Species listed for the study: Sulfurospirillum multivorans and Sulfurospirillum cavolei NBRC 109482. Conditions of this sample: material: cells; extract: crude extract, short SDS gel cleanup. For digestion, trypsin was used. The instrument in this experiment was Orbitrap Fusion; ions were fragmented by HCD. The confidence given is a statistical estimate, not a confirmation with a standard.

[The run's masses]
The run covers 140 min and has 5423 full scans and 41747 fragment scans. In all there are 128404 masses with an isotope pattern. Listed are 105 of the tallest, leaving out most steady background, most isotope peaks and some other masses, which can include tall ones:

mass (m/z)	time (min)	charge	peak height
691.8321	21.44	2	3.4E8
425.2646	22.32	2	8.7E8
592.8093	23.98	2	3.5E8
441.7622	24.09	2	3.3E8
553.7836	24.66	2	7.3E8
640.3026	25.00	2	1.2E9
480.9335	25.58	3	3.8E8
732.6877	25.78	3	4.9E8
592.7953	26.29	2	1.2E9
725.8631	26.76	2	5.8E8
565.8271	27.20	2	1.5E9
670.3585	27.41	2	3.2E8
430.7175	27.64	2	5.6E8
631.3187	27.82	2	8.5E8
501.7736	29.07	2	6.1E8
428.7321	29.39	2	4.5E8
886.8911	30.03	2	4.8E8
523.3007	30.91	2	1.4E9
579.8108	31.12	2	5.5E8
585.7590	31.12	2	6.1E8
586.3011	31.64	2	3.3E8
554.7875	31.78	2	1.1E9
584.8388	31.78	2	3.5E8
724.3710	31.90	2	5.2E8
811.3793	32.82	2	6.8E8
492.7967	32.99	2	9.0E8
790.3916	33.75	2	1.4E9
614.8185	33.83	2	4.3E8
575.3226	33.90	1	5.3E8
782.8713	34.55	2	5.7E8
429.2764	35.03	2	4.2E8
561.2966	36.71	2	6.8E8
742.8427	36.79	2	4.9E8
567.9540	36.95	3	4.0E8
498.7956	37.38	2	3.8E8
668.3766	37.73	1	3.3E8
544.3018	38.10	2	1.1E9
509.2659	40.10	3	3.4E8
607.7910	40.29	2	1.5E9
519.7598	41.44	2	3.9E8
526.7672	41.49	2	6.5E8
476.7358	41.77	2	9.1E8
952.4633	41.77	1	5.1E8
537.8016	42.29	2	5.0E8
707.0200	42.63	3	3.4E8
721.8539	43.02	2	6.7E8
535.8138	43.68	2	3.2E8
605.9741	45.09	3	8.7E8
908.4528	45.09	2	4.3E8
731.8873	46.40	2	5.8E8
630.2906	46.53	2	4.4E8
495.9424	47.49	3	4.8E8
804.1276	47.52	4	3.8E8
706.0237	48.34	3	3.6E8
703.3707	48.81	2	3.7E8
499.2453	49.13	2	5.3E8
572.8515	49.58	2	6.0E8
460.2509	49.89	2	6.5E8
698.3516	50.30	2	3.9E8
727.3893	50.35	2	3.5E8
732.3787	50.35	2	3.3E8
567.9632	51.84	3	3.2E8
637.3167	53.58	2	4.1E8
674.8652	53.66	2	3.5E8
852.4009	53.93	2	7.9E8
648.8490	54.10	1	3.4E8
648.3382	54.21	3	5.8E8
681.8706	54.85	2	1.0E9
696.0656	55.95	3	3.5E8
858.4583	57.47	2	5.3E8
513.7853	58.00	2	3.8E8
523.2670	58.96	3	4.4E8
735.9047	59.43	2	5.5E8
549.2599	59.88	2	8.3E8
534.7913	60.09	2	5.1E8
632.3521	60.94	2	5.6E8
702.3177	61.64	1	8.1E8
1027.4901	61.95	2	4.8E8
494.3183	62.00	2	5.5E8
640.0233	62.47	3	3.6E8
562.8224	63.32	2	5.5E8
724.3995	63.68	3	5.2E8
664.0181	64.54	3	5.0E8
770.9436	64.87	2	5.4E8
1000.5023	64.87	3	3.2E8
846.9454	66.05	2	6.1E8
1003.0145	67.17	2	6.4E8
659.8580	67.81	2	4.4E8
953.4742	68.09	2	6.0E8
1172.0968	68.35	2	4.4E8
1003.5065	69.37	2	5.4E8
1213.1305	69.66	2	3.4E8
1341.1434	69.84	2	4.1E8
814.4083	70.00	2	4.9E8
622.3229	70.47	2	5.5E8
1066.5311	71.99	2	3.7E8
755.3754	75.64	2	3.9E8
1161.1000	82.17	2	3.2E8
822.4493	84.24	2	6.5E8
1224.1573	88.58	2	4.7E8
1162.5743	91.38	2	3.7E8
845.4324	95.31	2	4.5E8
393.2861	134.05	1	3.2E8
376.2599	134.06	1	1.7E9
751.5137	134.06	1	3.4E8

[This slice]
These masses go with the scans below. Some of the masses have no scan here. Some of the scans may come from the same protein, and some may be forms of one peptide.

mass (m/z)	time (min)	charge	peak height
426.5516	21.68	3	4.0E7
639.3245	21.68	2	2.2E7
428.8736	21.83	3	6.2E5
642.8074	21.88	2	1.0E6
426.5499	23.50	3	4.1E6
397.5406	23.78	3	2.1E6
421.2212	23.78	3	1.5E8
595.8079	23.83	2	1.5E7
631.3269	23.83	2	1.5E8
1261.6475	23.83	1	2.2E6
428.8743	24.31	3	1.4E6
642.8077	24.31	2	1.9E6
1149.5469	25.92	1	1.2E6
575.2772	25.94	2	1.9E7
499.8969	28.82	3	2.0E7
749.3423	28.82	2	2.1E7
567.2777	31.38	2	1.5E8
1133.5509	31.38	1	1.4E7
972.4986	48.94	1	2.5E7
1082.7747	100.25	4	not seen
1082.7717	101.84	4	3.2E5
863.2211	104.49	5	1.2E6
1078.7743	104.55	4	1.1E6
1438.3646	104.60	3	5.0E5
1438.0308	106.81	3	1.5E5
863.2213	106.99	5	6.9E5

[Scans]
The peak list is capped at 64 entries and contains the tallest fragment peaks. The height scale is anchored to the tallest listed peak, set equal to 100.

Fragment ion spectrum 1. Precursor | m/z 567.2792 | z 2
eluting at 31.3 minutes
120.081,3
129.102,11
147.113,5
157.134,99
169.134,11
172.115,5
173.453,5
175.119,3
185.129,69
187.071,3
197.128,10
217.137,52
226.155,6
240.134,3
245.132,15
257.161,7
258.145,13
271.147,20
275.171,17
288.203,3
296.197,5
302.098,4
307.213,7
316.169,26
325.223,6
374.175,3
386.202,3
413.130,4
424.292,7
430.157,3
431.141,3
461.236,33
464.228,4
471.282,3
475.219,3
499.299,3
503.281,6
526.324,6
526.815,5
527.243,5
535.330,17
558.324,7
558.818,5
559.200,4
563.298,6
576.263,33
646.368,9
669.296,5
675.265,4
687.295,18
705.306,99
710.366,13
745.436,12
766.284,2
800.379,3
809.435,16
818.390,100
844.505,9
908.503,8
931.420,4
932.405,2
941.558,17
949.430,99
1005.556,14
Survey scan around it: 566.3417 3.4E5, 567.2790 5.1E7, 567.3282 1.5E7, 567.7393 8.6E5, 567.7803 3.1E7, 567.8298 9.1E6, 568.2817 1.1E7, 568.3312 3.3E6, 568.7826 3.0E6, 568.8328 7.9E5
Rank 1: ALMIEDGEQK
Chance of being right: 99%
From: Ferritin-like protein (SMUL_1029, A0AA86DZ25)
Ions assigned: 129.102 (y1-H2O), 147.113 (y1), 157.134 (a2), 185.129 (b2), 187.071 (int GE), 217.137 (int LM-CO), 245.132 (int LM), 257.161 (y2-H2O), 258.145 (y2-NH3), 275.171 (y2), 302.098 (int EDG), 316.169 (b3), 374.175 (int MIE), 386.202 (y3-H2O), 430.157 (int DGEQ), 431.141 (int EDGE), 461.236 (y4), 475.219 (y8(2+)), 576.263 (y5), 687.295 (y6-H2O), 705.306 (y6), 800.379 (y7-H2O), 818.390 (y7), 931.420 (y8-H2O), 932.405 (y8-NH3), 949.430 (y8)
Likely interfering peptide: KPVVFVAAM(ox)R (2+, m/z 567.33): 175.119 (y1), 226.155 (b2), 325.223 (b3), 424.292 (b4), 464.228 (y4), 563.298 (y5), 710.366 (y6), 809.435 (y7), 908.503 (y8), 1005.556 (y9)

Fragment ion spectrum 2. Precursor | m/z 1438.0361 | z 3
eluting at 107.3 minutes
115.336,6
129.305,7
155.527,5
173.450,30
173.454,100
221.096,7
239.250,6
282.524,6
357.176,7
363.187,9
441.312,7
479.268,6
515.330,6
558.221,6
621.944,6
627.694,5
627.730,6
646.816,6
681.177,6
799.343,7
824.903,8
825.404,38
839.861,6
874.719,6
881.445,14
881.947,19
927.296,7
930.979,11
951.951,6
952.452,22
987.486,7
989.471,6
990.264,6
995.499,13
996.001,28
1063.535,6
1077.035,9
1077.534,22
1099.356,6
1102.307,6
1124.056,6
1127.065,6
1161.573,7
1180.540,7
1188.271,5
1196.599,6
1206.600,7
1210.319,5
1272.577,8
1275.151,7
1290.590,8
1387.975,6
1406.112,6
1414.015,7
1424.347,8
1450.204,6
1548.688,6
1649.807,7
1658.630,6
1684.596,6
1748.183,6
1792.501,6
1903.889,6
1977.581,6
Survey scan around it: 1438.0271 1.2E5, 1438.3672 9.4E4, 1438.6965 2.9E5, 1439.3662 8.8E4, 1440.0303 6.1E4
Rank 1: IAEEEHAHYVLLENIVEYVSAPETWVESAEFNHLSEK
Chance of being right: 90%
From: Ferritin-like protein (SMUL_1029, A0AA86DZ25)
Ions assigned: 363.187 (y3), 646.816 (b11(2+)), 824.903 (b14(2+)), 881.445 (b15(2+)), 881.947 (b15(2+) M+1), 930.979 (b16(2+)), 951.951 (y16(2+)), 995.499 (b17(2+)), 996.001 (b17(2+) M+1), 1077.035 (b18(2+)), 1077.534 (b18(2+) M+1), 1196.599 (b21-H2O(2+)), 1272.577 (y11-H2O), 1290.590 (y11)

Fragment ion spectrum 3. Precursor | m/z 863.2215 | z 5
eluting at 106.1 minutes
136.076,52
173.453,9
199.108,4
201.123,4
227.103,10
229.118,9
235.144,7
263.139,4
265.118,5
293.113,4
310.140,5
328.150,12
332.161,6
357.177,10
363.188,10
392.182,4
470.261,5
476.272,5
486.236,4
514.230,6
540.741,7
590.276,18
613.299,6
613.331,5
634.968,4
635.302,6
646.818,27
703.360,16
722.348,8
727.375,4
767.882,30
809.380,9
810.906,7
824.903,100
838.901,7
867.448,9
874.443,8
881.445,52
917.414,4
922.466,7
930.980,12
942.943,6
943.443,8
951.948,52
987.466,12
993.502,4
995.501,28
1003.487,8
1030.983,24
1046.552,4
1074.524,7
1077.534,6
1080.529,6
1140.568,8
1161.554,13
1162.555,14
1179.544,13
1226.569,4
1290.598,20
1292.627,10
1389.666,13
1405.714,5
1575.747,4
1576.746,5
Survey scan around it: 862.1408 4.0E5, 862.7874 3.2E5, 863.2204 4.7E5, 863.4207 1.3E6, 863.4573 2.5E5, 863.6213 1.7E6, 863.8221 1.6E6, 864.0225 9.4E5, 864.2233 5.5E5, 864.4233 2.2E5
The same neutral mass as scan 2, at another charge. The peaks in common include scan 2's b11(2+), b14(2+), b15(2+), b16(2+), b17(2+), y3, y11 and y16(2+).
Rank 1: IAEEEHAHYVLLENIVEYVSAPETWVESAEFNHLSEK
Chance of being right: 99%
From: Ferritin-like protein (SMUL_1029, A0AA86DZ25)
Ions assigned: 136.076 (imm(Y)), 199.108 (int PE-CO), 201.123 (int LS), 227.103 (int PE), 229.118 (int VE), 235.144 (int YV-CO), 263.139 (int YV), 265.118 (int EY-CO), 293.113 (int EY), 310.140 (int PET-H2O), 328.150 (int PET), 357.177 (int LEN), 363.188 (y3), 392.182 (int VEY), 470.261 (int LLEN), 476.272 (y4), 514.230 (int PETW), 540.741 (b9(2+)), 590.276 (b10(2+)), 613.299 (int PETWV), 613.331 (y5), 634.968 (y16(3+)), 635.302 (y16(3+) M+1), 646.818 (b11(2+)), 703.360 (b12(2+)), 727.375 (y6), 767.882 (b13(2+)), 824.903 (b14(2+)), 838.901 (y14(2+)), 874.443 (y7), 881.445 (b15(2+)), 917.414 (b8), 922.466 (b16-NH3(2+)), 930.980 (b16(2+)), 942.943 (y16-H2O(2+)), 943.443 (y16-NH3(2+)), 951.948 (y16(2+)), 987.466 (y17(2+)), 995.501 (b17(2+)), 1003.487 (y8), 1030.983 (y18(2+)), 1074.524 (y9), 1161.554 (y10), 1162.555 (y10 M+1), 1179.544 (b10), 1226.569 (y21(2+)), 1290.598 (y11), 1292.627 (b11), 1389.666 (y12), 1405.714 (b12), 1575.747 (y13), 1576.746 (y13 M+1)

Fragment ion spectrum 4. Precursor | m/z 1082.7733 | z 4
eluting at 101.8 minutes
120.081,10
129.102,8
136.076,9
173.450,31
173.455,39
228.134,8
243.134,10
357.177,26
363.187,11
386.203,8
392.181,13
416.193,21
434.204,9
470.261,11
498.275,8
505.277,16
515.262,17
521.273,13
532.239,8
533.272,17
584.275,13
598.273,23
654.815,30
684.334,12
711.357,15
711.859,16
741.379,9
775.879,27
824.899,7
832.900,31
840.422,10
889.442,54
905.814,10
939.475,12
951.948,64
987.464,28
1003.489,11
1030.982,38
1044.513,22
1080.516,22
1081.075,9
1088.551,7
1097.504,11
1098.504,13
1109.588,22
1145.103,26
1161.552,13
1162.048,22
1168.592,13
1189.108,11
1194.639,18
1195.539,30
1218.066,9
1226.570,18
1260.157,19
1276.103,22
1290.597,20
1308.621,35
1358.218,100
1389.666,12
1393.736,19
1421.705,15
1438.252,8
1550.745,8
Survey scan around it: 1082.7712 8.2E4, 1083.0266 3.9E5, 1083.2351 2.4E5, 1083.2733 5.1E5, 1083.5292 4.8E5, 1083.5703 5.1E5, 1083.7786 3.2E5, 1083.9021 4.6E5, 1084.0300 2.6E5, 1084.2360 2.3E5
Rank 1: IAEEEH(ox)AHYVLLENIVEYVSAPETWVESAEFNHLSEK
Chance of being right: 20%
Other contenders: IAEEEHAH(ox)YVLLENIVEYVSAPETWVESAEFNHLSEK [20%]
From: Ferritin-like protein (SMUL_1029, A0AA86DZ25), if the peptide is right
Ions assigned for the leading candidate: 120.081 (imm(F)), 129.102 (y1-H2O), 136.076 (imm(Y)), 228.134 (int NI), 243.134 (int LE), 357.177 (int LEN), 363.187 (y3), 392.181 (int VEY), 470.261 (int LLEN), 598.273 (b10(2+)), 654.815 (b11(2+)), 711.357 (b12(2+)), 711.859 (b12(2+) M+1), 775.879 (b13(2+)), 832.900 (b14(2+)), 889.442 (b15(2+)), 951.948 (y16(2+)), 987.464 (y17(2+)), 1003.489 (y8), 1030.982 (y18(2+)), 1080.516 (y19(2+)), 1161.552 (y10), 1162.048 (y20(2+)), 1195.539 (b10), 1218.066 (y21-NH3(2+)), 1226.570 (y21(2+)), 1276.103 (y22(2+)), 1290.597 (y11), 1308.621 (b11), 1389.666 (y12), 1421.705 (b12), 1550.745 (b13)

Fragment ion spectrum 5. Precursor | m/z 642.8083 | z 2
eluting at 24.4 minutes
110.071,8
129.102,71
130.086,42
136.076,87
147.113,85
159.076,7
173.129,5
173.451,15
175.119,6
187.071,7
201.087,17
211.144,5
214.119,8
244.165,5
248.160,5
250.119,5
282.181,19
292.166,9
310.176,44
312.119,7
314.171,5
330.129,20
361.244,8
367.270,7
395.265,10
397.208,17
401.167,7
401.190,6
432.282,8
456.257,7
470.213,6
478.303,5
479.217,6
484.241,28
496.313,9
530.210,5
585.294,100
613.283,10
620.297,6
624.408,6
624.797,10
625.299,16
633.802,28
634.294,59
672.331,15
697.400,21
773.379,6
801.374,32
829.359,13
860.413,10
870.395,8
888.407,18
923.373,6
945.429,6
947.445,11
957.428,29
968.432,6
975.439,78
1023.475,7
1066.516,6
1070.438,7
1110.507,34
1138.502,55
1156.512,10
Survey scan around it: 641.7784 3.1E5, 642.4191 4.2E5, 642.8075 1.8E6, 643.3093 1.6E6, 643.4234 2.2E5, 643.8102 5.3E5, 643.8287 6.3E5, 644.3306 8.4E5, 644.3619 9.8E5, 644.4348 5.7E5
Rank 1: N(deam)ALRSEESSYK
Chance of being right: 99%
From: Ferritin-like protein (SMUL_1029, A0AA86DZ25)
Ions assigned: 129.102 (y1-H2O), 130.086 (y1-NH3), 136.076 (imm(Y)), 147.113 (y1), 159.076 (a2), 187.071 (b2), 292.166 (y2-H2O), 310.176 (y2), 397.208 (y3), 401.190 (b7(2+)), 456.257 (b4), 479.217 (b9-H2O(2+)), 484.241 (y4), 585.294 (y10(2+)), 613.283 (y5), 633.802 (p-H2O(2+)), 634.294 (p-NH3(2+)), 672.331 (b6), 773.379 (a7), 801.374 (b7), 829.359 (y7), 860.413 (a8), 870.395 (b8-H2O), 888.407 (b8), 947.445 (a9), 957.428 (b9-H2O), 968.432 (y8-NH3), 975.439 (b9), 1110.507 (a10), 1138.502 (b10)

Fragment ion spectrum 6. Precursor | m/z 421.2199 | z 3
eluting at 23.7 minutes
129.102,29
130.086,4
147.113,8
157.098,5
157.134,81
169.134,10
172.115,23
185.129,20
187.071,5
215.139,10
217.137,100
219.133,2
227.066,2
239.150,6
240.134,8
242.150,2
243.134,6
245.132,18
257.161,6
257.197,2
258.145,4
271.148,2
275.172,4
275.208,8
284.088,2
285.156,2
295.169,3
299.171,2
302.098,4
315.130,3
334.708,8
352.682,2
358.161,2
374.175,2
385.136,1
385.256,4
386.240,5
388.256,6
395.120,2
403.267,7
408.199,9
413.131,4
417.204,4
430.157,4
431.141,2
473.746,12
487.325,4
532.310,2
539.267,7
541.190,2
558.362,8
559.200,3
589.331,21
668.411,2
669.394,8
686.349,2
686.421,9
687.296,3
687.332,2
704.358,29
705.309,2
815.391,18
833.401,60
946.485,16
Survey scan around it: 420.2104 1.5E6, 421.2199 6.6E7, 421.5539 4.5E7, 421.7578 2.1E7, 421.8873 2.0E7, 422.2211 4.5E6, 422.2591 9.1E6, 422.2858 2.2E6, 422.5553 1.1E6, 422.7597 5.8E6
Compared with scan 1, the neutral mass is about 128.09 Da heavier. Recurring here: that scan's b2 and y1. Shifted by that mass: scan 1's y2 to 403.267 (y3 here), y4 to 589.331 (y5 here), y5 to 704.358 (y6 here), y6 to 833.401 (y7 here), y7 to 946.485 (y8 here).
Rank 1: ALMIEDGEQKK
Chance of being right: 99%
From: Ferritin-like protein (SMUL_1029, A0AA86DZ25)
Ions assigned: 129.102 (y1-H2O), 130.086 (y1-NH3), 147.113 (y1), 157.134 (a2), 185.129 (b2), 187.071 (int GE), 215.139 (int IE-CO), 217.137 (int LM-CO), 243.134 (int IE), 245.132 (int LM), 257.161 (int QK), 257.197 (y2-H2O), 258.145 (y4-NH3(2+)), 275.208 (y2), 284.088 (int EDG-H2O), 295.169 (y5(2+)), 302.098 (int EDG), 315.130 (int GEQ), 352.682 (y6(2+)), 358.161 (int IED), 374.175 (int MIE), 385.256 (y3-H2O), 386.240 (y3-NH3), 403.267 (y3), 408.199 (y7-H2O(2+)), 417.204 (y7(2+)), 430.157 (int DGEQ), 431.141 (int EDGE), 473.746 (y8(2+)), 532.310 (y4), 539.267 (y9(2+)), 589.331 (y5), 686.349 (y6-H2O), 687.332 (y6-NH3), 704.358 (y6), 815.391 (y7-H2O), 833.401 (y7), 946.485 (y8)

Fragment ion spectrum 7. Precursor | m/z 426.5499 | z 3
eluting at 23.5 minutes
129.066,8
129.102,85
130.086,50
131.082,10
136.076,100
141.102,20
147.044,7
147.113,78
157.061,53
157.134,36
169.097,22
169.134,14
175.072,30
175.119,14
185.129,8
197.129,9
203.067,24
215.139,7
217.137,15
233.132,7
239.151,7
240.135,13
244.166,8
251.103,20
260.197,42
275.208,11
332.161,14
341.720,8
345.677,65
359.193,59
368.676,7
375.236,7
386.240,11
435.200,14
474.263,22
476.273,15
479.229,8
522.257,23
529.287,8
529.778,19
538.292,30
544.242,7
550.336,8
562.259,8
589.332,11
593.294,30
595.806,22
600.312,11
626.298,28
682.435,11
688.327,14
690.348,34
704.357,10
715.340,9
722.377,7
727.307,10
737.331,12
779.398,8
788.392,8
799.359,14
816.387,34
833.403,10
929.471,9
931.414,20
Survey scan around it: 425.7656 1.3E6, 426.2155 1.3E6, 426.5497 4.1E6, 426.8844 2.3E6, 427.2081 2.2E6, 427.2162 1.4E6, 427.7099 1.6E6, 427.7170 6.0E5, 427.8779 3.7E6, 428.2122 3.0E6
Rank 1: SDQSRLDSELK
Chance of being right: 90%
Other contenders: ALM(ox)IEDGEQKK [5%]
Ions assigned for the leading candidate: 129.102 (y1-H2O), 130.086 (y1-NH3), 147.113 (y1), 175.072 (a2), 203.067 (b2), 260.197 (y2), 474.263 (y8(2+)), 476.273 (y4), 529.287 (y9-H2O(2+)), 529.778 (y9-NH3(2+)), 538.292 (y9(2+)), 595.806 (y10(2+))

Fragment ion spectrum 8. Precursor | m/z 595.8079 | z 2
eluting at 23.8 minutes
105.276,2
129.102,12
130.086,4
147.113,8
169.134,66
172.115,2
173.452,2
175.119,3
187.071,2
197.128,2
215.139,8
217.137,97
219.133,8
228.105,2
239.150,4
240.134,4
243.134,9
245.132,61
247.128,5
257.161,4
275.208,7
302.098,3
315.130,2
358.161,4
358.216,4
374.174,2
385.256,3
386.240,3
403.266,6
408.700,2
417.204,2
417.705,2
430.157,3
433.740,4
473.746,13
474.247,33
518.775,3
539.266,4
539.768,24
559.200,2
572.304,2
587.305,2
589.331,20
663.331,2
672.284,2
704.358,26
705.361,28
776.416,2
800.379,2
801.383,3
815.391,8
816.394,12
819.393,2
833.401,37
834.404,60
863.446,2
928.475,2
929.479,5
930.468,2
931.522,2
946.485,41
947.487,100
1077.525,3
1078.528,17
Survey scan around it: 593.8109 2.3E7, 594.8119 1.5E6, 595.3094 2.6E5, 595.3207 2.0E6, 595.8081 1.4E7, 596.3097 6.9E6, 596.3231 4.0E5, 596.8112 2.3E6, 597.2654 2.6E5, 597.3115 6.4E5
Against scan 6, the neutral mass is about 71.04 Da lighter. Shared peaks include that scan's y3, y5, y6, y7, y7(2+), y8, y8(2+) and y9(2+).
Rank 1: LMIEDGEQKK
Chance of being right: 99%
From: Ferritin-like protein (SMUL_1029, A0AA86DZ25)
Ions assigned: 129.102 (y1-H2O), 130.086 (y1-NH3), 147.113 (y1), 187.071 (int GE), 215.139 (int IE-CO), 217.137 (a2), 243.134 (int IE), 245.132 (b2), 257.161 (int QK), 275.208 (y2), 302.098 (int EDG), 315.130 (int GEQ), 358.161 (int IED), 358.216 (b3), 374.174 (int MIE), 385.256 (y3-H2O), 386.240 (y3-NH3), 403.266 (y3), 417.204 (y7(2+)), 430.157 (int DGEQ), 473.746 (y8(2+)), 539.266 (y9(2+)), 572.304 (y5-NH3), 589.331 (y5), 704.358 (y6), 815.391 (y7-H2O), 833.401 (y7), 928.475 (y8-H2O), 946.485 (y8), 1077.525 (y9)

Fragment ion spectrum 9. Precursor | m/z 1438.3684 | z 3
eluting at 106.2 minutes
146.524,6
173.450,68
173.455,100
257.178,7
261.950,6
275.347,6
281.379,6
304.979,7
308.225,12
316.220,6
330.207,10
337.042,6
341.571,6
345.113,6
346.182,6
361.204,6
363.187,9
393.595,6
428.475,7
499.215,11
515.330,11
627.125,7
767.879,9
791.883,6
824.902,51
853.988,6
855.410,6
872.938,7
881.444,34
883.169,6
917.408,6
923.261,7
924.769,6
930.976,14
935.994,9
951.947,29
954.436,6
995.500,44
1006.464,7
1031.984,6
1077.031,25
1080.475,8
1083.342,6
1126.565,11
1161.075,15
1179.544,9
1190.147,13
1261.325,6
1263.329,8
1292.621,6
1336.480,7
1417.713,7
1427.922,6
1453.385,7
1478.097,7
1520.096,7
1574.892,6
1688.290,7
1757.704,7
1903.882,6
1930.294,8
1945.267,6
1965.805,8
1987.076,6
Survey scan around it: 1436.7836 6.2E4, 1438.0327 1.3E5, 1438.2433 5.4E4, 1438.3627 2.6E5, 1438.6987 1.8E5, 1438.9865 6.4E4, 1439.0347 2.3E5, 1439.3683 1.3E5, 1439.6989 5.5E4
Rank 1: IAEEEHAHYVLLENIVEYVSAPETWVESAEFNHLSEK with an M+1 precursor
Chance of being right: 90%
From: Ferritin-like protein (SMUL_1029, A0AA86DZ25)
Ions assigned: 363.187 (y3), 767.879 (b13(2+)), 824.902 (b14(2+)), 872.938 (b15-NH3(2+)), 881.444 (b15(2+)), 917.408 (b8), 930.976 (b16(2+)), 951.947 (y16(2+)), 995.500 (b17(2+)), 1077.031 (b18(2+)), 1080.475 (b9), 1126.565 (b19(2+)), 1161.075 (b20-H2O(2+)), 1179.544 (b10), 1292.621 (b11)

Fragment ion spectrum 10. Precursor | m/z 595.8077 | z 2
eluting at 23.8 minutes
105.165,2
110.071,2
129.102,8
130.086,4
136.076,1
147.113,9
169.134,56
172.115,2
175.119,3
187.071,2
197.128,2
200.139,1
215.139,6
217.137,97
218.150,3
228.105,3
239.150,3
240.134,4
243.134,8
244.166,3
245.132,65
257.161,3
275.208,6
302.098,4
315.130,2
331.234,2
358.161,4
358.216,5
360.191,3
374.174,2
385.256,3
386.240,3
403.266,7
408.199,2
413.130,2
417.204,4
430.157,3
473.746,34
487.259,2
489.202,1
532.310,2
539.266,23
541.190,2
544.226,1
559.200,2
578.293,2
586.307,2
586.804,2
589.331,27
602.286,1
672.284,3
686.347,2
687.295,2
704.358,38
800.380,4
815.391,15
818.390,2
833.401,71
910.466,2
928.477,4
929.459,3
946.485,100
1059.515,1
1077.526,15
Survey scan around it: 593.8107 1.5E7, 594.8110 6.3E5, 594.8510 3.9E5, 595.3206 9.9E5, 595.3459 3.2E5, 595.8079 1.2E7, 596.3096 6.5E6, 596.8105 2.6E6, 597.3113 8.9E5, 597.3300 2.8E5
The same precursor as scan 8 and at about the same time. Recurring here: scan 8's y5, y6, y7, y7(2+), y8, y8(2+), y9 and y9(2+).
Rank 1: LMIEDGEQKK
Chance of being right: 99%
From: Ferritin-like protein (SMUL_1029, A0AA86DZ25)
Ions assigned: 129.102 (y1-H2O), 130.086 (y1-NH3), 147.113 (y1), 187.071 (int GE), 215.139 (int IE-CO), 217.137 (a2), 243.134 (int IE), 245.132 (b2), 257.161 (int QK), 275.208 (y2), 302.098 (int EDG), 315.130 (int GEQ), 358.161 (int IED), 358.216 (b3), 374.174 (int MIE), 385.256 (y3-H2O), 386.240 (y3-NH3), 403.266 (y3), 408.199 (y7-H2O(2+)), 417.204 (y7(2+)), 430.157 (int DGEQ), 473.746 (y8(2+)), 487.259 (b4), 489.202 (int MIED), 532.310 (y4), 539.266 (y9(2+)), 586.804 (p-H2O(2+)), 589.331 (y5), 602.286 (b5), 686.347 (y6-H2O), 704.358 (y6), 815.391 (y7-H2O), 833.401 (y7), 928.477 (y8-H2O), 929.459 (y8-NH3), 946.485 (y8), 1059.515 (y9-H2O), 1077.526 (y9)

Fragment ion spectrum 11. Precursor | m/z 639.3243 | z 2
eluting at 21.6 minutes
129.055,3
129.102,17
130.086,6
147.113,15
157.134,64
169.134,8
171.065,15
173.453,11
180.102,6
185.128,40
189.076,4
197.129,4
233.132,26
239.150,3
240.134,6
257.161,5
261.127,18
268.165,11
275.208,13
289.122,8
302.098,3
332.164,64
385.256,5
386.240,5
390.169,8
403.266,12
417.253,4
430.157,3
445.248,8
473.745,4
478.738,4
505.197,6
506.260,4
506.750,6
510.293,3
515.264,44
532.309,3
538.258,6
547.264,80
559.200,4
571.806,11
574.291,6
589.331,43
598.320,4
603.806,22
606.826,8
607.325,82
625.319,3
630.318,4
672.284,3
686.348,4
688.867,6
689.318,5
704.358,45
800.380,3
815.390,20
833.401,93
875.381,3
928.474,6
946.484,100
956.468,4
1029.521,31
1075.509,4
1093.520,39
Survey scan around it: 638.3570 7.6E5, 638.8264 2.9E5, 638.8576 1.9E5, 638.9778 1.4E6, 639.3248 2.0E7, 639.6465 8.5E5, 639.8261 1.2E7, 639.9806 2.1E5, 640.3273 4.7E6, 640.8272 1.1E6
Relative to scan 6, the neutral mass is about 16.00 Da heavier. Recurring here: that scan's y2, y3, y4, y5, y6, y7, y8 and y8(2+). Shifted by that mass, divided by the ion's charge: scan 6's y9(2+) to 547.264.
Rank 1: ALM(ox)IEDGEQKK
Chance of being right: 99%
From: Ferritin-like protein (SMUL_1029, A0AA86DZ25)
Ions assigned: 129.102 (y1-H2O), 130.086 (y1-NH3), 147.113 (y1), 157.134 (a2), 185.128 (b2), 233.132 (int LM(ox)-CO), 257.161 (int QK), 261.127 (int LM(ox)), 268.165 (b3-CH4SO), 275.208 (y2), 302.098 (int EDG), 332.164 (b3), 385.256 (y3-H2O), 386.240 (y3-NH3), 390.169 (int M(ox)IE), 403.266 (y3), 417.253 (a4), 430.157 (int DGEQ), 445.248 (b4), 473.745 (y8(2+)), 505.197 (int M(ox)IED), 510.293 (b5-CH4SO), 515.264 (y9-CH4SO(2+)), 532.309 (y4), 538.258 (y9-H2O(2+)), 547.264 (y9(2+)), 571.806 (y10-CH4SO(2+)), 574.291 (b5), 589.331 (y5), 603.806 (y10(2+)), 607.325 (p-CH4SO(2+)), 625.319 (b6-CH4SO), 630.318 (p-H2O(2+)), 686.348 (y6-H2O), 689.318 (b6), 704.358 (y6), 815.390 (y7-H2O), 833.401 (y7), 875.381 (b8), 928.474 (y8-H2O), 946.484 (y8), 1029.521 (y9-CH4SO), 1075.509 (y9-H2O), 1093.520 (y9)

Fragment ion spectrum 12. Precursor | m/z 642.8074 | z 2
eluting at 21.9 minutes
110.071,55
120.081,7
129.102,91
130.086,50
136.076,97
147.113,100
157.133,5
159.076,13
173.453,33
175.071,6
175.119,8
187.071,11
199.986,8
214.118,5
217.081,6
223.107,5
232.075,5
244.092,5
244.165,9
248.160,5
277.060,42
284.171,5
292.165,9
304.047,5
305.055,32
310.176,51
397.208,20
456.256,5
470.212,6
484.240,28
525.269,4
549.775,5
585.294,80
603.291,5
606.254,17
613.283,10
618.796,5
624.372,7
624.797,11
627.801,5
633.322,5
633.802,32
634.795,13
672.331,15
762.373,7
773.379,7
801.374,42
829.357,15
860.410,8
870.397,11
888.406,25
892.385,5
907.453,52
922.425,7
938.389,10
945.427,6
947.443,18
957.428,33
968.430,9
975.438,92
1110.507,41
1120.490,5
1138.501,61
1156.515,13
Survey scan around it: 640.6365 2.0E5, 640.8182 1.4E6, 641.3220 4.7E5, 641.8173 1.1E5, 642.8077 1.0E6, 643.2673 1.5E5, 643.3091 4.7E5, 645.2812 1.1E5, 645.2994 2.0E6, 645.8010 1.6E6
The same precursor as scan 5, but 2 min earlier. Recurring here: that scan's b10, y1, y2, y3, y4, y5, y7 and y10(2+).
Rank 1: N(deam)ALRSEESSYK
Chance of being right: 99%
From: Ferritin-like protein (SMUL_1029, A0AA86DZ25)
Ions assigned: 129.102 (y1-H2O), 130.086 (y1-NH3), 136.076 (imm(Y)), 147.113 (y1), 159.076 (a2), 175.071 (int SS), 187.071 (b2), 217.081 (int SE), 292.165 (y2-H2O), 310.176 (y2), 397.208 (y3), 456.256 (b4), 484.240 (y4), 549.775 (y9(2+)), 585.294 (y10(2+)), 613.283 (y5), 633.802 (p-H2O(2+)), 672.331 (b6), 773.379 (a7), 801.374 (b7), 829.357 (y7), 860.410 (a8), 870.397 (b8-H2O), 888.406 (b8), 947.443 (a9), 957.428 (b9-H2O), 968.430 (y8-NH3), 975.438 (b9), 1110.507 (a10), 1120.490 (b10-H2O), 1138.501 (b10)

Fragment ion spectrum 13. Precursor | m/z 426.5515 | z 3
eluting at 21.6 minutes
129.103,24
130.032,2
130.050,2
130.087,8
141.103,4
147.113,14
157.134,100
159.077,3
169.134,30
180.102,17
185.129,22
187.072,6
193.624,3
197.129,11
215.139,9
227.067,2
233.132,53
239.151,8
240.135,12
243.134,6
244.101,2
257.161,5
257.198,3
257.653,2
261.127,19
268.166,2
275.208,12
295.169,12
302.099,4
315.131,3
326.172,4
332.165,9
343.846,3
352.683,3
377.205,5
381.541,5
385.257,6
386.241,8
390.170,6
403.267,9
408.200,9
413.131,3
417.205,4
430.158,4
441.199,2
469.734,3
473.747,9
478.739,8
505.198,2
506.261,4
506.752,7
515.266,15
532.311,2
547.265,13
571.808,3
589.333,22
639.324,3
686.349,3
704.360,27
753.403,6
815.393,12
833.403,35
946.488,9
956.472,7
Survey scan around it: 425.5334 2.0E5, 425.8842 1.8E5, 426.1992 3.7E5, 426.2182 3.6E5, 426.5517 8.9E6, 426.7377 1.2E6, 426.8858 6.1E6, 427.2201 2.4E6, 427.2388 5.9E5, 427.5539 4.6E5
Same neutral mass as scan 11, in a different charge state and at about the same time. The peaks in common include that scan's y3, y4, y5, y6, y7, y8, y8(2+) and y9(2+).
Rank 1: ALM(ox)IEDGEQKK
Chance of being right: 99%
From: Ferritin-like protein (SMUL_1029, A0AA86DZ25)
Ions assigned: 129.103 (y1-H2O), 130.087 (y1-NH3), 147.113 (y1), 157.134 (a2), 159.077 (int GE-CO), 185.129 (b2), 187.072 (int GE), 193.624 (y3-NH3(2+)), 215.139 (int IE-CO), 233.132 (int LM(ox)-CO), 243.134 (int IE), 257.161 (int QK), 257.198 (y2-H2O), 257.653 (y4-H2O(2+)), 261.127 (int LM(ox)), 268.166 (b3-CH4SO), 275.208 (y2), 295.169 (y5(2+)), 302.099 (int EDG), 315.131 (int GEQ), 332.165 (b3), 352.683 (y6(2+)), 385.257 (y3-H2O), 386.241 (y3-NH3), 390.170 (int M(ox)IE), 403.267 (y3), 408.200 (y7-H2O(2+)), 417.205 (y7(2+)), 430.158 (int DGEQ), 473.747 (y8(2+)), 505.198 (int M(ox)IED), 515.266 (y9-CH4SO(2+)), 532.311 (y4), 547.265 (y9(2+)), 589.333 (y5), 639.324 (p(2+)), 686.349 (y6-H2O), 704.360 (y6), 815.393 (y7-H2O), 833.403 (y7), 946.488 (y8)

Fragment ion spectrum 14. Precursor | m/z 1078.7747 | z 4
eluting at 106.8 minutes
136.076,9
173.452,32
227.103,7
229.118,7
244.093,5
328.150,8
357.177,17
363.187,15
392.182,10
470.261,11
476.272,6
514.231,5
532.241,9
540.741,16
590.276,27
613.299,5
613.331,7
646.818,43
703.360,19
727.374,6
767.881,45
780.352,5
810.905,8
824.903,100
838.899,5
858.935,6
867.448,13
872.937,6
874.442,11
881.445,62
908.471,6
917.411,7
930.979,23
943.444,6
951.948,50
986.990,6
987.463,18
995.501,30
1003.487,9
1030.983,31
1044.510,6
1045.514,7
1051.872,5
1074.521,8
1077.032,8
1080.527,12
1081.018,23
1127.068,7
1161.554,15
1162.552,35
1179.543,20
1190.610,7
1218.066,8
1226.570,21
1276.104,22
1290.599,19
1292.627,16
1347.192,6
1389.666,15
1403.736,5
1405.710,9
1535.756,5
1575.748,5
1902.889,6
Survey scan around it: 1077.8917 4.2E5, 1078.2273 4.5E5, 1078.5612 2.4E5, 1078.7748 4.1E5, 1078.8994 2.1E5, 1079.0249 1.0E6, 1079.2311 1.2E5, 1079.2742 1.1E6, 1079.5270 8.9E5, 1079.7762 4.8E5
Same neutral mass as scan 3, in a different charge state. The peaks in common include scan 3's y11, y12, y13, y14(2+), y16(2+), y17(2+), y18(2+) and y21(2+).
Rank 1: IAEEEHAHYVLLENIVEYVSAPETWVESAEFNHLSEK
Chance of being right: 99%
From: Ferritin-like protein (SMUL_1029, A0AA86DZ25)
Ions assigned: 136.076 (imm(Y)), 227.103 (int PE), 229.118 (int VE), 244.093 (int EN), 328.150 (int PET), 357.177 (int LEN), 363.187 (y3), 392.182 (int VEY), 470.261 (int LLEN), 476.272 (y4), 514.231 (int PETW), 540.741 (b9(2+)), 590.276 (b10(2+)), 613.299 (int PETWV), 613.331 (y5), 646.818 (b11(2+)), 703.360 (b12(2+)), 727.374 (y6), 767.881 (b13(2+)), 780.352 (b7), 824.903 (b14(2+)), 838.899 (y14(2+)), 872.937 (b15-NH3(2+)), 874.442 (y7), 881.445 (b15(2+)), 917.411 (b8), 930.979 (b16(2+)), 943.444 (y16-NH3(2+)), 951.948 (y16(2+)), 986.990 (b17-NH3(2+)), 987.463 (y17(2+)), 995.501 (b17(2+)), 1003.487 (y8), 1030.983 (y18(2+)), 1074.521 (y9), 1077.032 (b18(2+)), 1161.554 (y10), 1179.543 (b10), 1218.066 (y21-NH3(2+)), 1226.570 (y21(2+)), 1276.104 (y22(2+)), 1290.599 (y11), 1292.627 (b11), 1389.666 (y12), 1405.710 (b12), 1575.748 (y13), 1902.889 (y16)

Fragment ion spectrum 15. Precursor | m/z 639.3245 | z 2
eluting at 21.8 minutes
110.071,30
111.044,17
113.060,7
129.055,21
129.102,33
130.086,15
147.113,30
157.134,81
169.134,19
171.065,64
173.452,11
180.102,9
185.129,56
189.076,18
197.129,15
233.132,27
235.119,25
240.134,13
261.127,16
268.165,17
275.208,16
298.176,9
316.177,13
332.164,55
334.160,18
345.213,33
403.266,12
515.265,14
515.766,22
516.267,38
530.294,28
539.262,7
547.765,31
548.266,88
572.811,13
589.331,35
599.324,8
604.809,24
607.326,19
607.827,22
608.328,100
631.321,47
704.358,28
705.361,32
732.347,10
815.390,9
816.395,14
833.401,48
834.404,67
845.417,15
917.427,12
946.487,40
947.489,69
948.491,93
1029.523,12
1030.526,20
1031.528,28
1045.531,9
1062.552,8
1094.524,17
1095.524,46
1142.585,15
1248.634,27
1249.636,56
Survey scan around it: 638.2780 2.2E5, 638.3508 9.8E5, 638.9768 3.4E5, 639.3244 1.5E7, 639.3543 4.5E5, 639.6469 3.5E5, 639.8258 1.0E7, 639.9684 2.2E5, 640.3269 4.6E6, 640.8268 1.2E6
Same precursor as scan 11 and at about the same time. Recurring here: scan 11's b3, y1, y2, y3, y5, y6, y7 and y8.
Rank 1: ALM(ox)IEDGEQKK
Chance of being right: 99%
From: Ferritin-like protein (SMUL_1029, A0AA86DZ25)
Ions assigned: 129.102 (y1-H2O), 130.086 (y1-NH3), 147.113 (y1), 157.134 (a2), 185.129 (b2), 268.165 (b3-CH4SO), 275.208 (y2), 332.164 (b3), 403.266 (y3), 589.331 (y5), 607.326 (p-CH4SO(2+)), 607.827 (p-CH4SO(2+) M+1), 704.358 (y6), 815.390 (y7-H2O), 833.401 (y7), 946.487 (y8), 1029.523 (y9-CH4SO)

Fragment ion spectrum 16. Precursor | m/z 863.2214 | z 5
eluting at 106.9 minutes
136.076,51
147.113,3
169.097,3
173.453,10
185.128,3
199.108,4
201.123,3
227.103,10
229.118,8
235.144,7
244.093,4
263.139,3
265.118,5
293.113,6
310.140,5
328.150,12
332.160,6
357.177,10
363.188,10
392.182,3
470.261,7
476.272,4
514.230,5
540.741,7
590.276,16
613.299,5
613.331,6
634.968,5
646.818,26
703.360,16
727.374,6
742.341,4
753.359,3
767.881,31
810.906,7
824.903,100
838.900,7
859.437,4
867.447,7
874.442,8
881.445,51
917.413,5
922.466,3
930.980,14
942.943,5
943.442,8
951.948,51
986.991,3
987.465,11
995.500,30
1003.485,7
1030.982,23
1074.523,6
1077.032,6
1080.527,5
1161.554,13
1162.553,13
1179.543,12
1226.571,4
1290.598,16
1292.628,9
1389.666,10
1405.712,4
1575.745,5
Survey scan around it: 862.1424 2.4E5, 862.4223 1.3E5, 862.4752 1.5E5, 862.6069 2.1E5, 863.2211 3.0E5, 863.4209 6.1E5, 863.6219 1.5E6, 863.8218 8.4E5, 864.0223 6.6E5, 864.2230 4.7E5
Same precursor as scan 3. The peaks in common include scan 3's y12, y13, y14(2+), y16(2+), y16(3+), y17(2+), y18(2+) and y21(2+).
Rank 1: IAEEEHAHYVLLENIVEYVSAPETWVESAEFNHLSEK
Chance of being right: 99%
From: Ferritin-like protein (SMUL_1029, A0AA86DZ25)
Ions assigned: 136.076 (imm(Y)), 147.113 (y1), 169.097 (int AP), 185.128 (b2), 199.108 (int PE-CO), 201.123 (int LS), 227.103 (int PE), 229.118 (int VE), 235.144 (int YV-CO), 244.093 (int EN), 263.139 (int YV), 265.118 (int EY-CO), 293.113 (int EY), 310.140 (int PET-H2O), 328.150 (int PET), 357.177 (int LEN), 363.188 (y3), 392.182 (int VEY), 470.261 (int LLEN), 476.272 (y4), 514.230 (int PETW), 540.741 (b9(2+)), 590.276 (b10(2+)), 613.299 (int PETWV), 613.331 (y5), 634.968 (y16(3+)), 646.818 (b11(2+)), 703.360 (b12(2+)), 727.374 (y6), 742.341 (int PETWVE), 767.881 (b13(2+)), 824.903 (b14(2+)), 838.900 (y14(2+)), 874.442 (y7), 881.445 (b15(2+)), 917.413 (b8), 922.466 (b16-NH3(2+)), 930.980 (b16(2+)), 942.943 (y16-H2O(2+)), 943.442 (y16-NH3(2+)), 951.948 (y16(2+)), 986.991 (b17-NH3(2+)), 987.465 (y17(2+)), 995.500 (b17(2+)), 1003.485 (y8), 1030.982 (y18(2+)), 1074.523 (y9), 1077.032 (b18(2+)), 1161.554 (y10), 1162.553 (y10 M+1), 1179.543 (b10), 1226.571 (y21(2+)), 1290.598 (y11), 1292.628 (b11), 1389.666 (y12), 1405.712 (b12), 1575.745 (y13)

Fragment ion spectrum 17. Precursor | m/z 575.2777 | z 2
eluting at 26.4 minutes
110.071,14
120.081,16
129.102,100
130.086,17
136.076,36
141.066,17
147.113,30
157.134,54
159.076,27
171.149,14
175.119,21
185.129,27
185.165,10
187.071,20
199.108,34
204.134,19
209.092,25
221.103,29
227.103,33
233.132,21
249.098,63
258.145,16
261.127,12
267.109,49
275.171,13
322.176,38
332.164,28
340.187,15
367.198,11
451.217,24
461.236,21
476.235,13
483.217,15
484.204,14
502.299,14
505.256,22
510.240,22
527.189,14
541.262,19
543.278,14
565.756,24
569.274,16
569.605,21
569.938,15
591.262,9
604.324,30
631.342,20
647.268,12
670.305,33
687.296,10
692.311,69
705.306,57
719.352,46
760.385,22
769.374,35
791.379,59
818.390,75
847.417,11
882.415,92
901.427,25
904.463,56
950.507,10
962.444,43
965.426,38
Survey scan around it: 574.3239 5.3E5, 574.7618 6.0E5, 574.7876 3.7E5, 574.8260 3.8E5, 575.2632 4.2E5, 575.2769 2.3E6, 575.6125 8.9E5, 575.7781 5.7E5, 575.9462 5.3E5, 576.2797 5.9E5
Against scan 1, this peptide measures about 16.00 Da heavier. The peaks in common include scan 1's b2, y1, y2, y4, y6 and y7. Moved by the same mass, divided by the ion's charge: that scan's b3 to 332.164, y8 to 965.426, y8(2+) to 483.217.
Rank 1: ALM(ox)IEDGEQK
Chance of being right: 99%
From: Ferritin-like protein (SMUL_1029, A0AA86DZ25)
Ions assigned: 129.102 (y1-H2O), 130.086 (y1-NH3), 147.113 (y1), 157.134 (a2), 185.129 (b2), 258.145 (y2-NH3), 275.171 (y2), 332.164 (b3), 451.217 (y8-CH4SO(2+)), 461.236 (y4), 483.217 (y8(2+)), 543.278 (p-CH4SO(2+)), 687.296 (y6-H2O), 705.306 (y6), 818.390 (y7), 901.427 (y8-CH4SO), 965.426 (y8)
Likely interfering peptide: EHYDVC(cam)GIR (2+, m/z 574.76): 175.119 (y1), 267.109 (b2), 505.256 (y4), 604.324 (y5), 719.352 (y6), 882.415 (y7)

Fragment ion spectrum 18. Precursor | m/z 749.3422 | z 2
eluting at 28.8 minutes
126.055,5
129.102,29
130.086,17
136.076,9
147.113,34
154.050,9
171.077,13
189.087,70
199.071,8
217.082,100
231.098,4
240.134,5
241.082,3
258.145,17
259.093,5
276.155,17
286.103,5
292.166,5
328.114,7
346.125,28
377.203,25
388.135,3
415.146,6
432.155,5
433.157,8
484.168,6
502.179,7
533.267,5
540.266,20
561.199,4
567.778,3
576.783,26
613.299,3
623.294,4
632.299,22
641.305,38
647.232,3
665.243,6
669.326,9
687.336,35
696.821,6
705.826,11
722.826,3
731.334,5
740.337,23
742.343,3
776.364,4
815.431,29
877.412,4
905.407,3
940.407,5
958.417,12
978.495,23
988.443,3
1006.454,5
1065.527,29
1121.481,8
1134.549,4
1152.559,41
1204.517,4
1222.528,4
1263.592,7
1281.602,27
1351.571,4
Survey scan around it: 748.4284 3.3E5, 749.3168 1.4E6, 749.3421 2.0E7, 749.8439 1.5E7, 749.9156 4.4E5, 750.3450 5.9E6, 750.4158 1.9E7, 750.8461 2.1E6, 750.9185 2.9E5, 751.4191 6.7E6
Rank 1: SEESSYKFYTEK
Chance of being right: 99%
From: Ferritin-like protein (SMUL_1029, A0AA86DZ25)
Ions assigned: 129.102 (y1-H2O), 130.086 (y1-NH3), 136.076 (imm(Y)), 147.113 (y1), 189.087 (a2), 199.071 (b2-H2O), 217.082 (b2), 231.098 (int TE), 241.082 (int EE-H2O), 258.145 (y2-H2O), 259.093 (int EE), 276.155 (y2), 292.166 (int YK), 328.114 (b3-H2O), 346.125 (b3), 377.203 (y3), 415.146 (b4-H2O), 433.157 (b4), 502.179 (b5-H2O), 533.267 (y8(2+)), 540.266 (y4), 567.778 (y9-H2O(2+)), 576.783 (y9(2+)), 632.299 (y10-H2O(2+)), 641.305 (y10(2+)), 665.243 (b6-H2O), 669.326 (y5-H2O), 687.336 (y5), 696.821 (y11-H2O(2+)), 705.826 (y11(2+)), 740.337 (p-H2O(2+)), 815.431 (y6), 940.407 (b8-H2O), 958.417 (b8), 978.495 (y7), 1065.527 (y8), 1121.481 (b9), 1134.549 (y9-H2O), 1152.559 (y9), 1204.517 (b10-H2O), 1222.528 (b10), 1263.592 (y10-H2O), 1281.602 (y10), 1351.571 (b11)

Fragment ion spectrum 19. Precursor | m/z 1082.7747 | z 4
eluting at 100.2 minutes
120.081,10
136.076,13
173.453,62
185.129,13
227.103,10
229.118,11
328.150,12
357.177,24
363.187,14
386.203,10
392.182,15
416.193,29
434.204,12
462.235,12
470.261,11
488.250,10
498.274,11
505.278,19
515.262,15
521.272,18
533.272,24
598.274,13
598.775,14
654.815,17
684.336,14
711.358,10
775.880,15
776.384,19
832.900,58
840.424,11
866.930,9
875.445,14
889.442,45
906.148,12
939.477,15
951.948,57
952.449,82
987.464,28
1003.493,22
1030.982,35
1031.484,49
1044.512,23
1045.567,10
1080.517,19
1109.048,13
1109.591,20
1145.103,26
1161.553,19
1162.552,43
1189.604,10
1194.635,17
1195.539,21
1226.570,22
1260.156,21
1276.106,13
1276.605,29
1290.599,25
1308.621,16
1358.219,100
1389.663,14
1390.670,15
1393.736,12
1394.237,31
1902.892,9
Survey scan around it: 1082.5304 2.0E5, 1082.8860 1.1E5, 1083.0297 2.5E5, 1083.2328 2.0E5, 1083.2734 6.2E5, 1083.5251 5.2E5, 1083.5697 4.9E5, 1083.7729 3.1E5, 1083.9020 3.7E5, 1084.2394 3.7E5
Rank 1: IAEEEH(ox)AHYVLLENIVEYVSAPETWVESAEFNHLSEK
Chance of being right: 20%
Other contenders: IAEEEHAH(ox)YVLLENIVEYVSAPETWVESAEFNHLSEK [20%]
From: Ferritin-like protein (SMUL_1029, A0AA86DZ25), if the peptide is right
Ions assigned for the leading candidate: 120.081 (imm(F)), 136.076 (imm(Y)), 185.129 (b2), 328.150 (int PET), 357.177 (int LEN), 363.187 (y3), 392.182 (int VEY), 470.261 (int LLEN), 598.274 (b10(2+)), 598.775 (b10(2+) M+1), 654.815 (b11(2+)), 711.358 (b12(2+)), 775.880 (b13(2+)), 776.384 (b13(2+) M+1), 832.900 (b14(2+)), 889.442 (b15(2+)), 951.948 (y16(2+)), 952.449 (y16(2+) M+1), 987.464 (y17(2+)), 1003.493 (y8), 1030.982 (y18(2+)), 1031.484 (y18(2+) M+1), 1080.517 (y19(2+)), 1161.553 (y10), 1195.539 (b10), 1226.570 (y21(2+)), 1276.106 (y22(2+)), 1276.605 (y22(2+) M+1), 1290.599 (y11), 1308.621 (b11), 1389.663 (y12), 1390.670 (y12 M+1), 1902.892 (y16)

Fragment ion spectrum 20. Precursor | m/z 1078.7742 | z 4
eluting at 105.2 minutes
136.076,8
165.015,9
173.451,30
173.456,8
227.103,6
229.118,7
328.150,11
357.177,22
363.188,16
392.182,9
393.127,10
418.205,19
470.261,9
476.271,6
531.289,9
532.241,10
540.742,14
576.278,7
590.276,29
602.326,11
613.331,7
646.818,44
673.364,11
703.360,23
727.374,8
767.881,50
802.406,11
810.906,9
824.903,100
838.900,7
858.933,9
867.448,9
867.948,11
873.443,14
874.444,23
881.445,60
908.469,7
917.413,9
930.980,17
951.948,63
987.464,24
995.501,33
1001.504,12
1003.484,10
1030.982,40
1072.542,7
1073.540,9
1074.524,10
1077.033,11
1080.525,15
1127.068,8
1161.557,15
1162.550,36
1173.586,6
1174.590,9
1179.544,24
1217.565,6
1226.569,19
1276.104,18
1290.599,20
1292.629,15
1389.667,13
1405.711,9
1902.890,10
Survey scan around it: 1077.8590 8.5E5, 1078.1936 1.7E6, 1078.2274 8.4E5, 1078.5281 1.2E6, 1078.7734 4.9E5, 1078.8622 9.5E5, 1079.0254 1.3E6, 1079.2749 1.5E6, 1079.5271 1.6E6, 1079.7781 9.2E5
Same precursor as scan 14, but 2 min earlier. Recurring here: scan 14's y12, y14(2+), y16, y16(2+), y17(2+), y18(2+), y21(2+) and y22(2+).
Rank 1: IAEEEHAHYVLLENIVEYVSAPETWVESAEFNHLSEK
Chance of being right: 99%
From: Ferritin-like protein (SMUL_1029, A0AA86DZ25)
Ions assigned: 136.076 (imm(Y)), 227.103 (int PE), 229.118 (int VE), 328.150 (int PET), 357.177 (int LEN), 363.188 (y3), 392.182 (int VEY), 470.261 (int LLEN), 476.271 (y4), 540.742 (b9(2+)), 590.276 (b10(2+)), 613.331 (y5), 646.818 (b11(2+)), 703.360 (b12(2+)), 727.374 (y6), 767.881 (b13(2+)), 824.903 (b14(2+)), 838.900 (y14(2+)), 874.444 (y7), 881.445 (b15(2+)), 917.413 (b8), 930.980 (b16(2+)), 951.948 (y16(2+)), 987.464 (y17(2+)), 995.501 (b17(2+)), 1003.484 (y8), 1030.982 (y18(2+)), 1074.524 (y9), 1077.033 (b18(2+)), 1080.525 (y19(2+)), 1161.557 (y10), 1179.544 (b10), 1217.565 (y21-H2O(2+)), 1226.569 (y21(2+)), 1276.104 (y22(2+)), 1290.599 (y11), 1292.629 (b11), 1389.667 (y12), 1405.711 (b12), 1902.890 (y16)

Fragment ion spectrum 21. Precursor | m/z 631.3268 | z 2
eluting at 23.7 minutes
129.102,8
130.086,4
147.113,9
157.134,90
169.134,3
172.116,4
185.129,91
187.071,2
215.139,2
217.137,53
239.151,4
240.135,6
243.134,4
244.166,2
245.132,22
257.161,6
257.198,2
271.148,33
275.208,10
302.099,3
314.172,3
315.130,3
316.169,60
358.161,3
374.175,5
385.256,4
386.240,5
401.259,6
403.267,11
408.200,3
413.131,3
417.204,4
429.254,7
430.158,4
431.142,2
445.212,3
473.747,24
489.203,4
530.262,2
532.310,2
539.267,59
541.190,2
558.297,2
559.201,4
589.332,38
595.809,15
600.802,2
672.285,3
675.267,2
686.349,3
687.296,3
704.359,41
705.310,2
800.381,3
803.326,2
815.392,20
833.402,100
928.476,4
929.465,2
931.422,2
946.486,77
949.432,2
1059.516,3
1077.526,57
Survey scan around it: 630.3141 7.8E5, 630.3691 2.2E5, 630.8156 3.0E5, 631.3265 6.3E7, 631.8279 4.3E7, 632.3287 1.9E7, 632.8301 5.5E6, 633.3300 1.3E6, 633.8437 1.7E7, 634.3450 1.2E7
Same neutral mass as scan 6, at another charge and at about the same time. Recurring here: that scan's y4, y5, y6, y7, y7(2+), y8, y8(2+) and y9(2+).
Rank 1: ALMIEDGEQKK
Chance of being right: 99%
From: Ferritin-like protein (SMUL_1029, A0AA86DZ25)
Ions assigned: 129.102 (y1-H2O), 130.086 (y1-NH3), 147.113 (y1), 157.134 (a2), 185.129 (b2), 187.071 (int GE), 215.139 (int IE-CO), 217.137 (int LM-CO), 243.134 (int IE), 245.132 (int LM), 257.161 (int QK), 257.198 (y2-H2O), 275.208 (y2), 302.099 (int EDG), 315.130 (int GEQ), 316.169 (b3), 358.161 (int IED), 374.175 (int MIE), 385.256 (y3-H2O), 386.240 (y3-NH3), 401.259 (a4), 403.267 (y3), 408.200 (y7-H2O(2+)), 417.204 (y7(2+)), 429.254 (b4), 430.158 (int DGEQ), 431.142 (int EDGE), 473.747 (y8(2+)), 489.203 (int MIED), 530.262 (y9-H2O(2+)), 532.310 (y4), 539.267 (y9(2+)), 558.297 (b5), 589.332 (y5), 595.809 (y10(2+)), 686.349 (y6-H2O), 704.359 (y6), 815.392 (y7-H2O), 833.402 (y7), 928.476 (y8-H2O), 929.465 (y8-NH3), 946.486 (y8), 1059.516 (y9-H2O), 1077.526 (y9)

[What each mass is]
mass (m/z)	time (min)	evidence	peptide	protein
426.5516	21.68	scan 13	ALM(ox)IEDGEQKK	Ferritin-like protein (A0AA86DZ25)
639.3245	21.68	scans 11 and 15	ALM(ox)IEDGEQKK	Ferritin-like protein (A0AA86DZ25)
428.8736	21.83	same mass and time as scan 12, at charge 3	N(deam)ALRSEESSYK	Ferritin-like protein (A0AA86DZ25)
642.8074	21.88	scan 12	N(deam)ALRSEESSYK	Ferritin-like protein (A0AA86DZ25)
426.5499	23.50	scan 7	SDQSRLDSELK	-
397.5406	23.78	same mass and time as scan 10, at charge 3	LMIEDGEQKK	Ferritin-like protein (A0AA86DZ25)
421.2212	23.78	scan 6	ALMIEDGEQKK	Ferritin-like protein (A0AA86DZ25)
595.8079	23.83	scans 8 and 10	LMIEDGEQKK	Ferritin-like protein (A0AA86DZ25)
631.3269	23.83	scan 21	ALMIEDGEQKK	Ferritin-like protein (A0AA86DZ25)
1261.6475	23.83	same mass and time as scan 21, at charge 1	ALMIEDGEQKK	Ferritin-like protein (A0AA86DZ25)
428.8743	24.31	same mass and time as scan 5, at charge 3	N(deam)ALRSEESSYK	Ferritin-like protein (A0AA86DZ25)
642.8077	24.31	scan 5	N(deam)ALRSEESSYK	Ferritin-like protein (A0AA86DZ25)
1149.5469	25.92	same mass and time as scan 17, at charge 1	ALM(ox)IEDGEQK	Ferritin-like protein (A0AA86DZ25)
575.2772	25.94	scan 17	ALM(ox)IEDGEQK	Ferritin-like protein (A0AA86DZ25)
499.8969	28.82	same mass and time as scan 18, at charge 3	SEESSYKFYTEK	Ferritin-like protein (A0AA86DZ25)
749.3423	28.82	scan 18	SEESSYKFYTEK	Ferritin-like protein (A0AA86DZ25)
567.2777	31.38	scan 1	ALMIEDGEQK	Ferritin-like protein (A0AA86DZ25)
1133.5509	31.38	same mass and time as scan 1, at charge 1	ALMIEDGEQK	Ferritin-like protein (A0AA86DZ25)
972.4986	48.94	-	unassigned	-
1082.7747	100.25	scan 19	IAEEEH(ox)AHYVLLENIVEYVSAPETWVESAEFNHLSEK (only a guess)	Ferritin-like protein (A0AA86DZ25), if the peptide is right
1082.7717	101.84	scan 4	IAEEEH(ox)AHYVLLENIVEYVSAPETWVESAEFNHLSEK (only a guess)	Ferritin-like protein (A0AA86DZ25), if the peptide is right
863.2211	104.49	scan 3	IAEEEHAHYVLLENIVEYVSAPETWVESAEFNHLSEK	Ferritin-like protein (A0AA86DZ25)
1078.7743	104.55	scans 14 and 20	IAEEEHAHYVLLENIVEYVSAPETWVESAEFNHLSEK	Ferritin-like protein (A0AA86DZ25)
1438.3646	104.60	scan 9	IAEEEHAHYVLLENIVEYVSAPETWVESAEFNHLSEK with an M+1 precursor	Ferritin-like protein (A0AA86DZ25)
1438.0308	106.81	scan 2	IAEEEHAHYVLLENIVEYVSAPETWVESAEFNHLSEK	Ferritin-like protein (A0AA86DZ25)
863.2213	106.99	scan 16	IAEEEHAHYVLLENIVEYVSAPETWVESAEFNHLSEK	Ferritin-like protein (A0AA86DZ25)

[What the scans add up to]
- Scans 1, 2, 3, 5, 6, 8, 9, 10, 11, 12, 13, 14, 15, 16, 17, 18, 20 and 21: 6 peptides of Ferritin-like protein (SMUL_1029, A0AA86DZ25). These scans cover residues 95-121 and 126-162 of its 170 residues. Scans 4 and 19 may belong here too.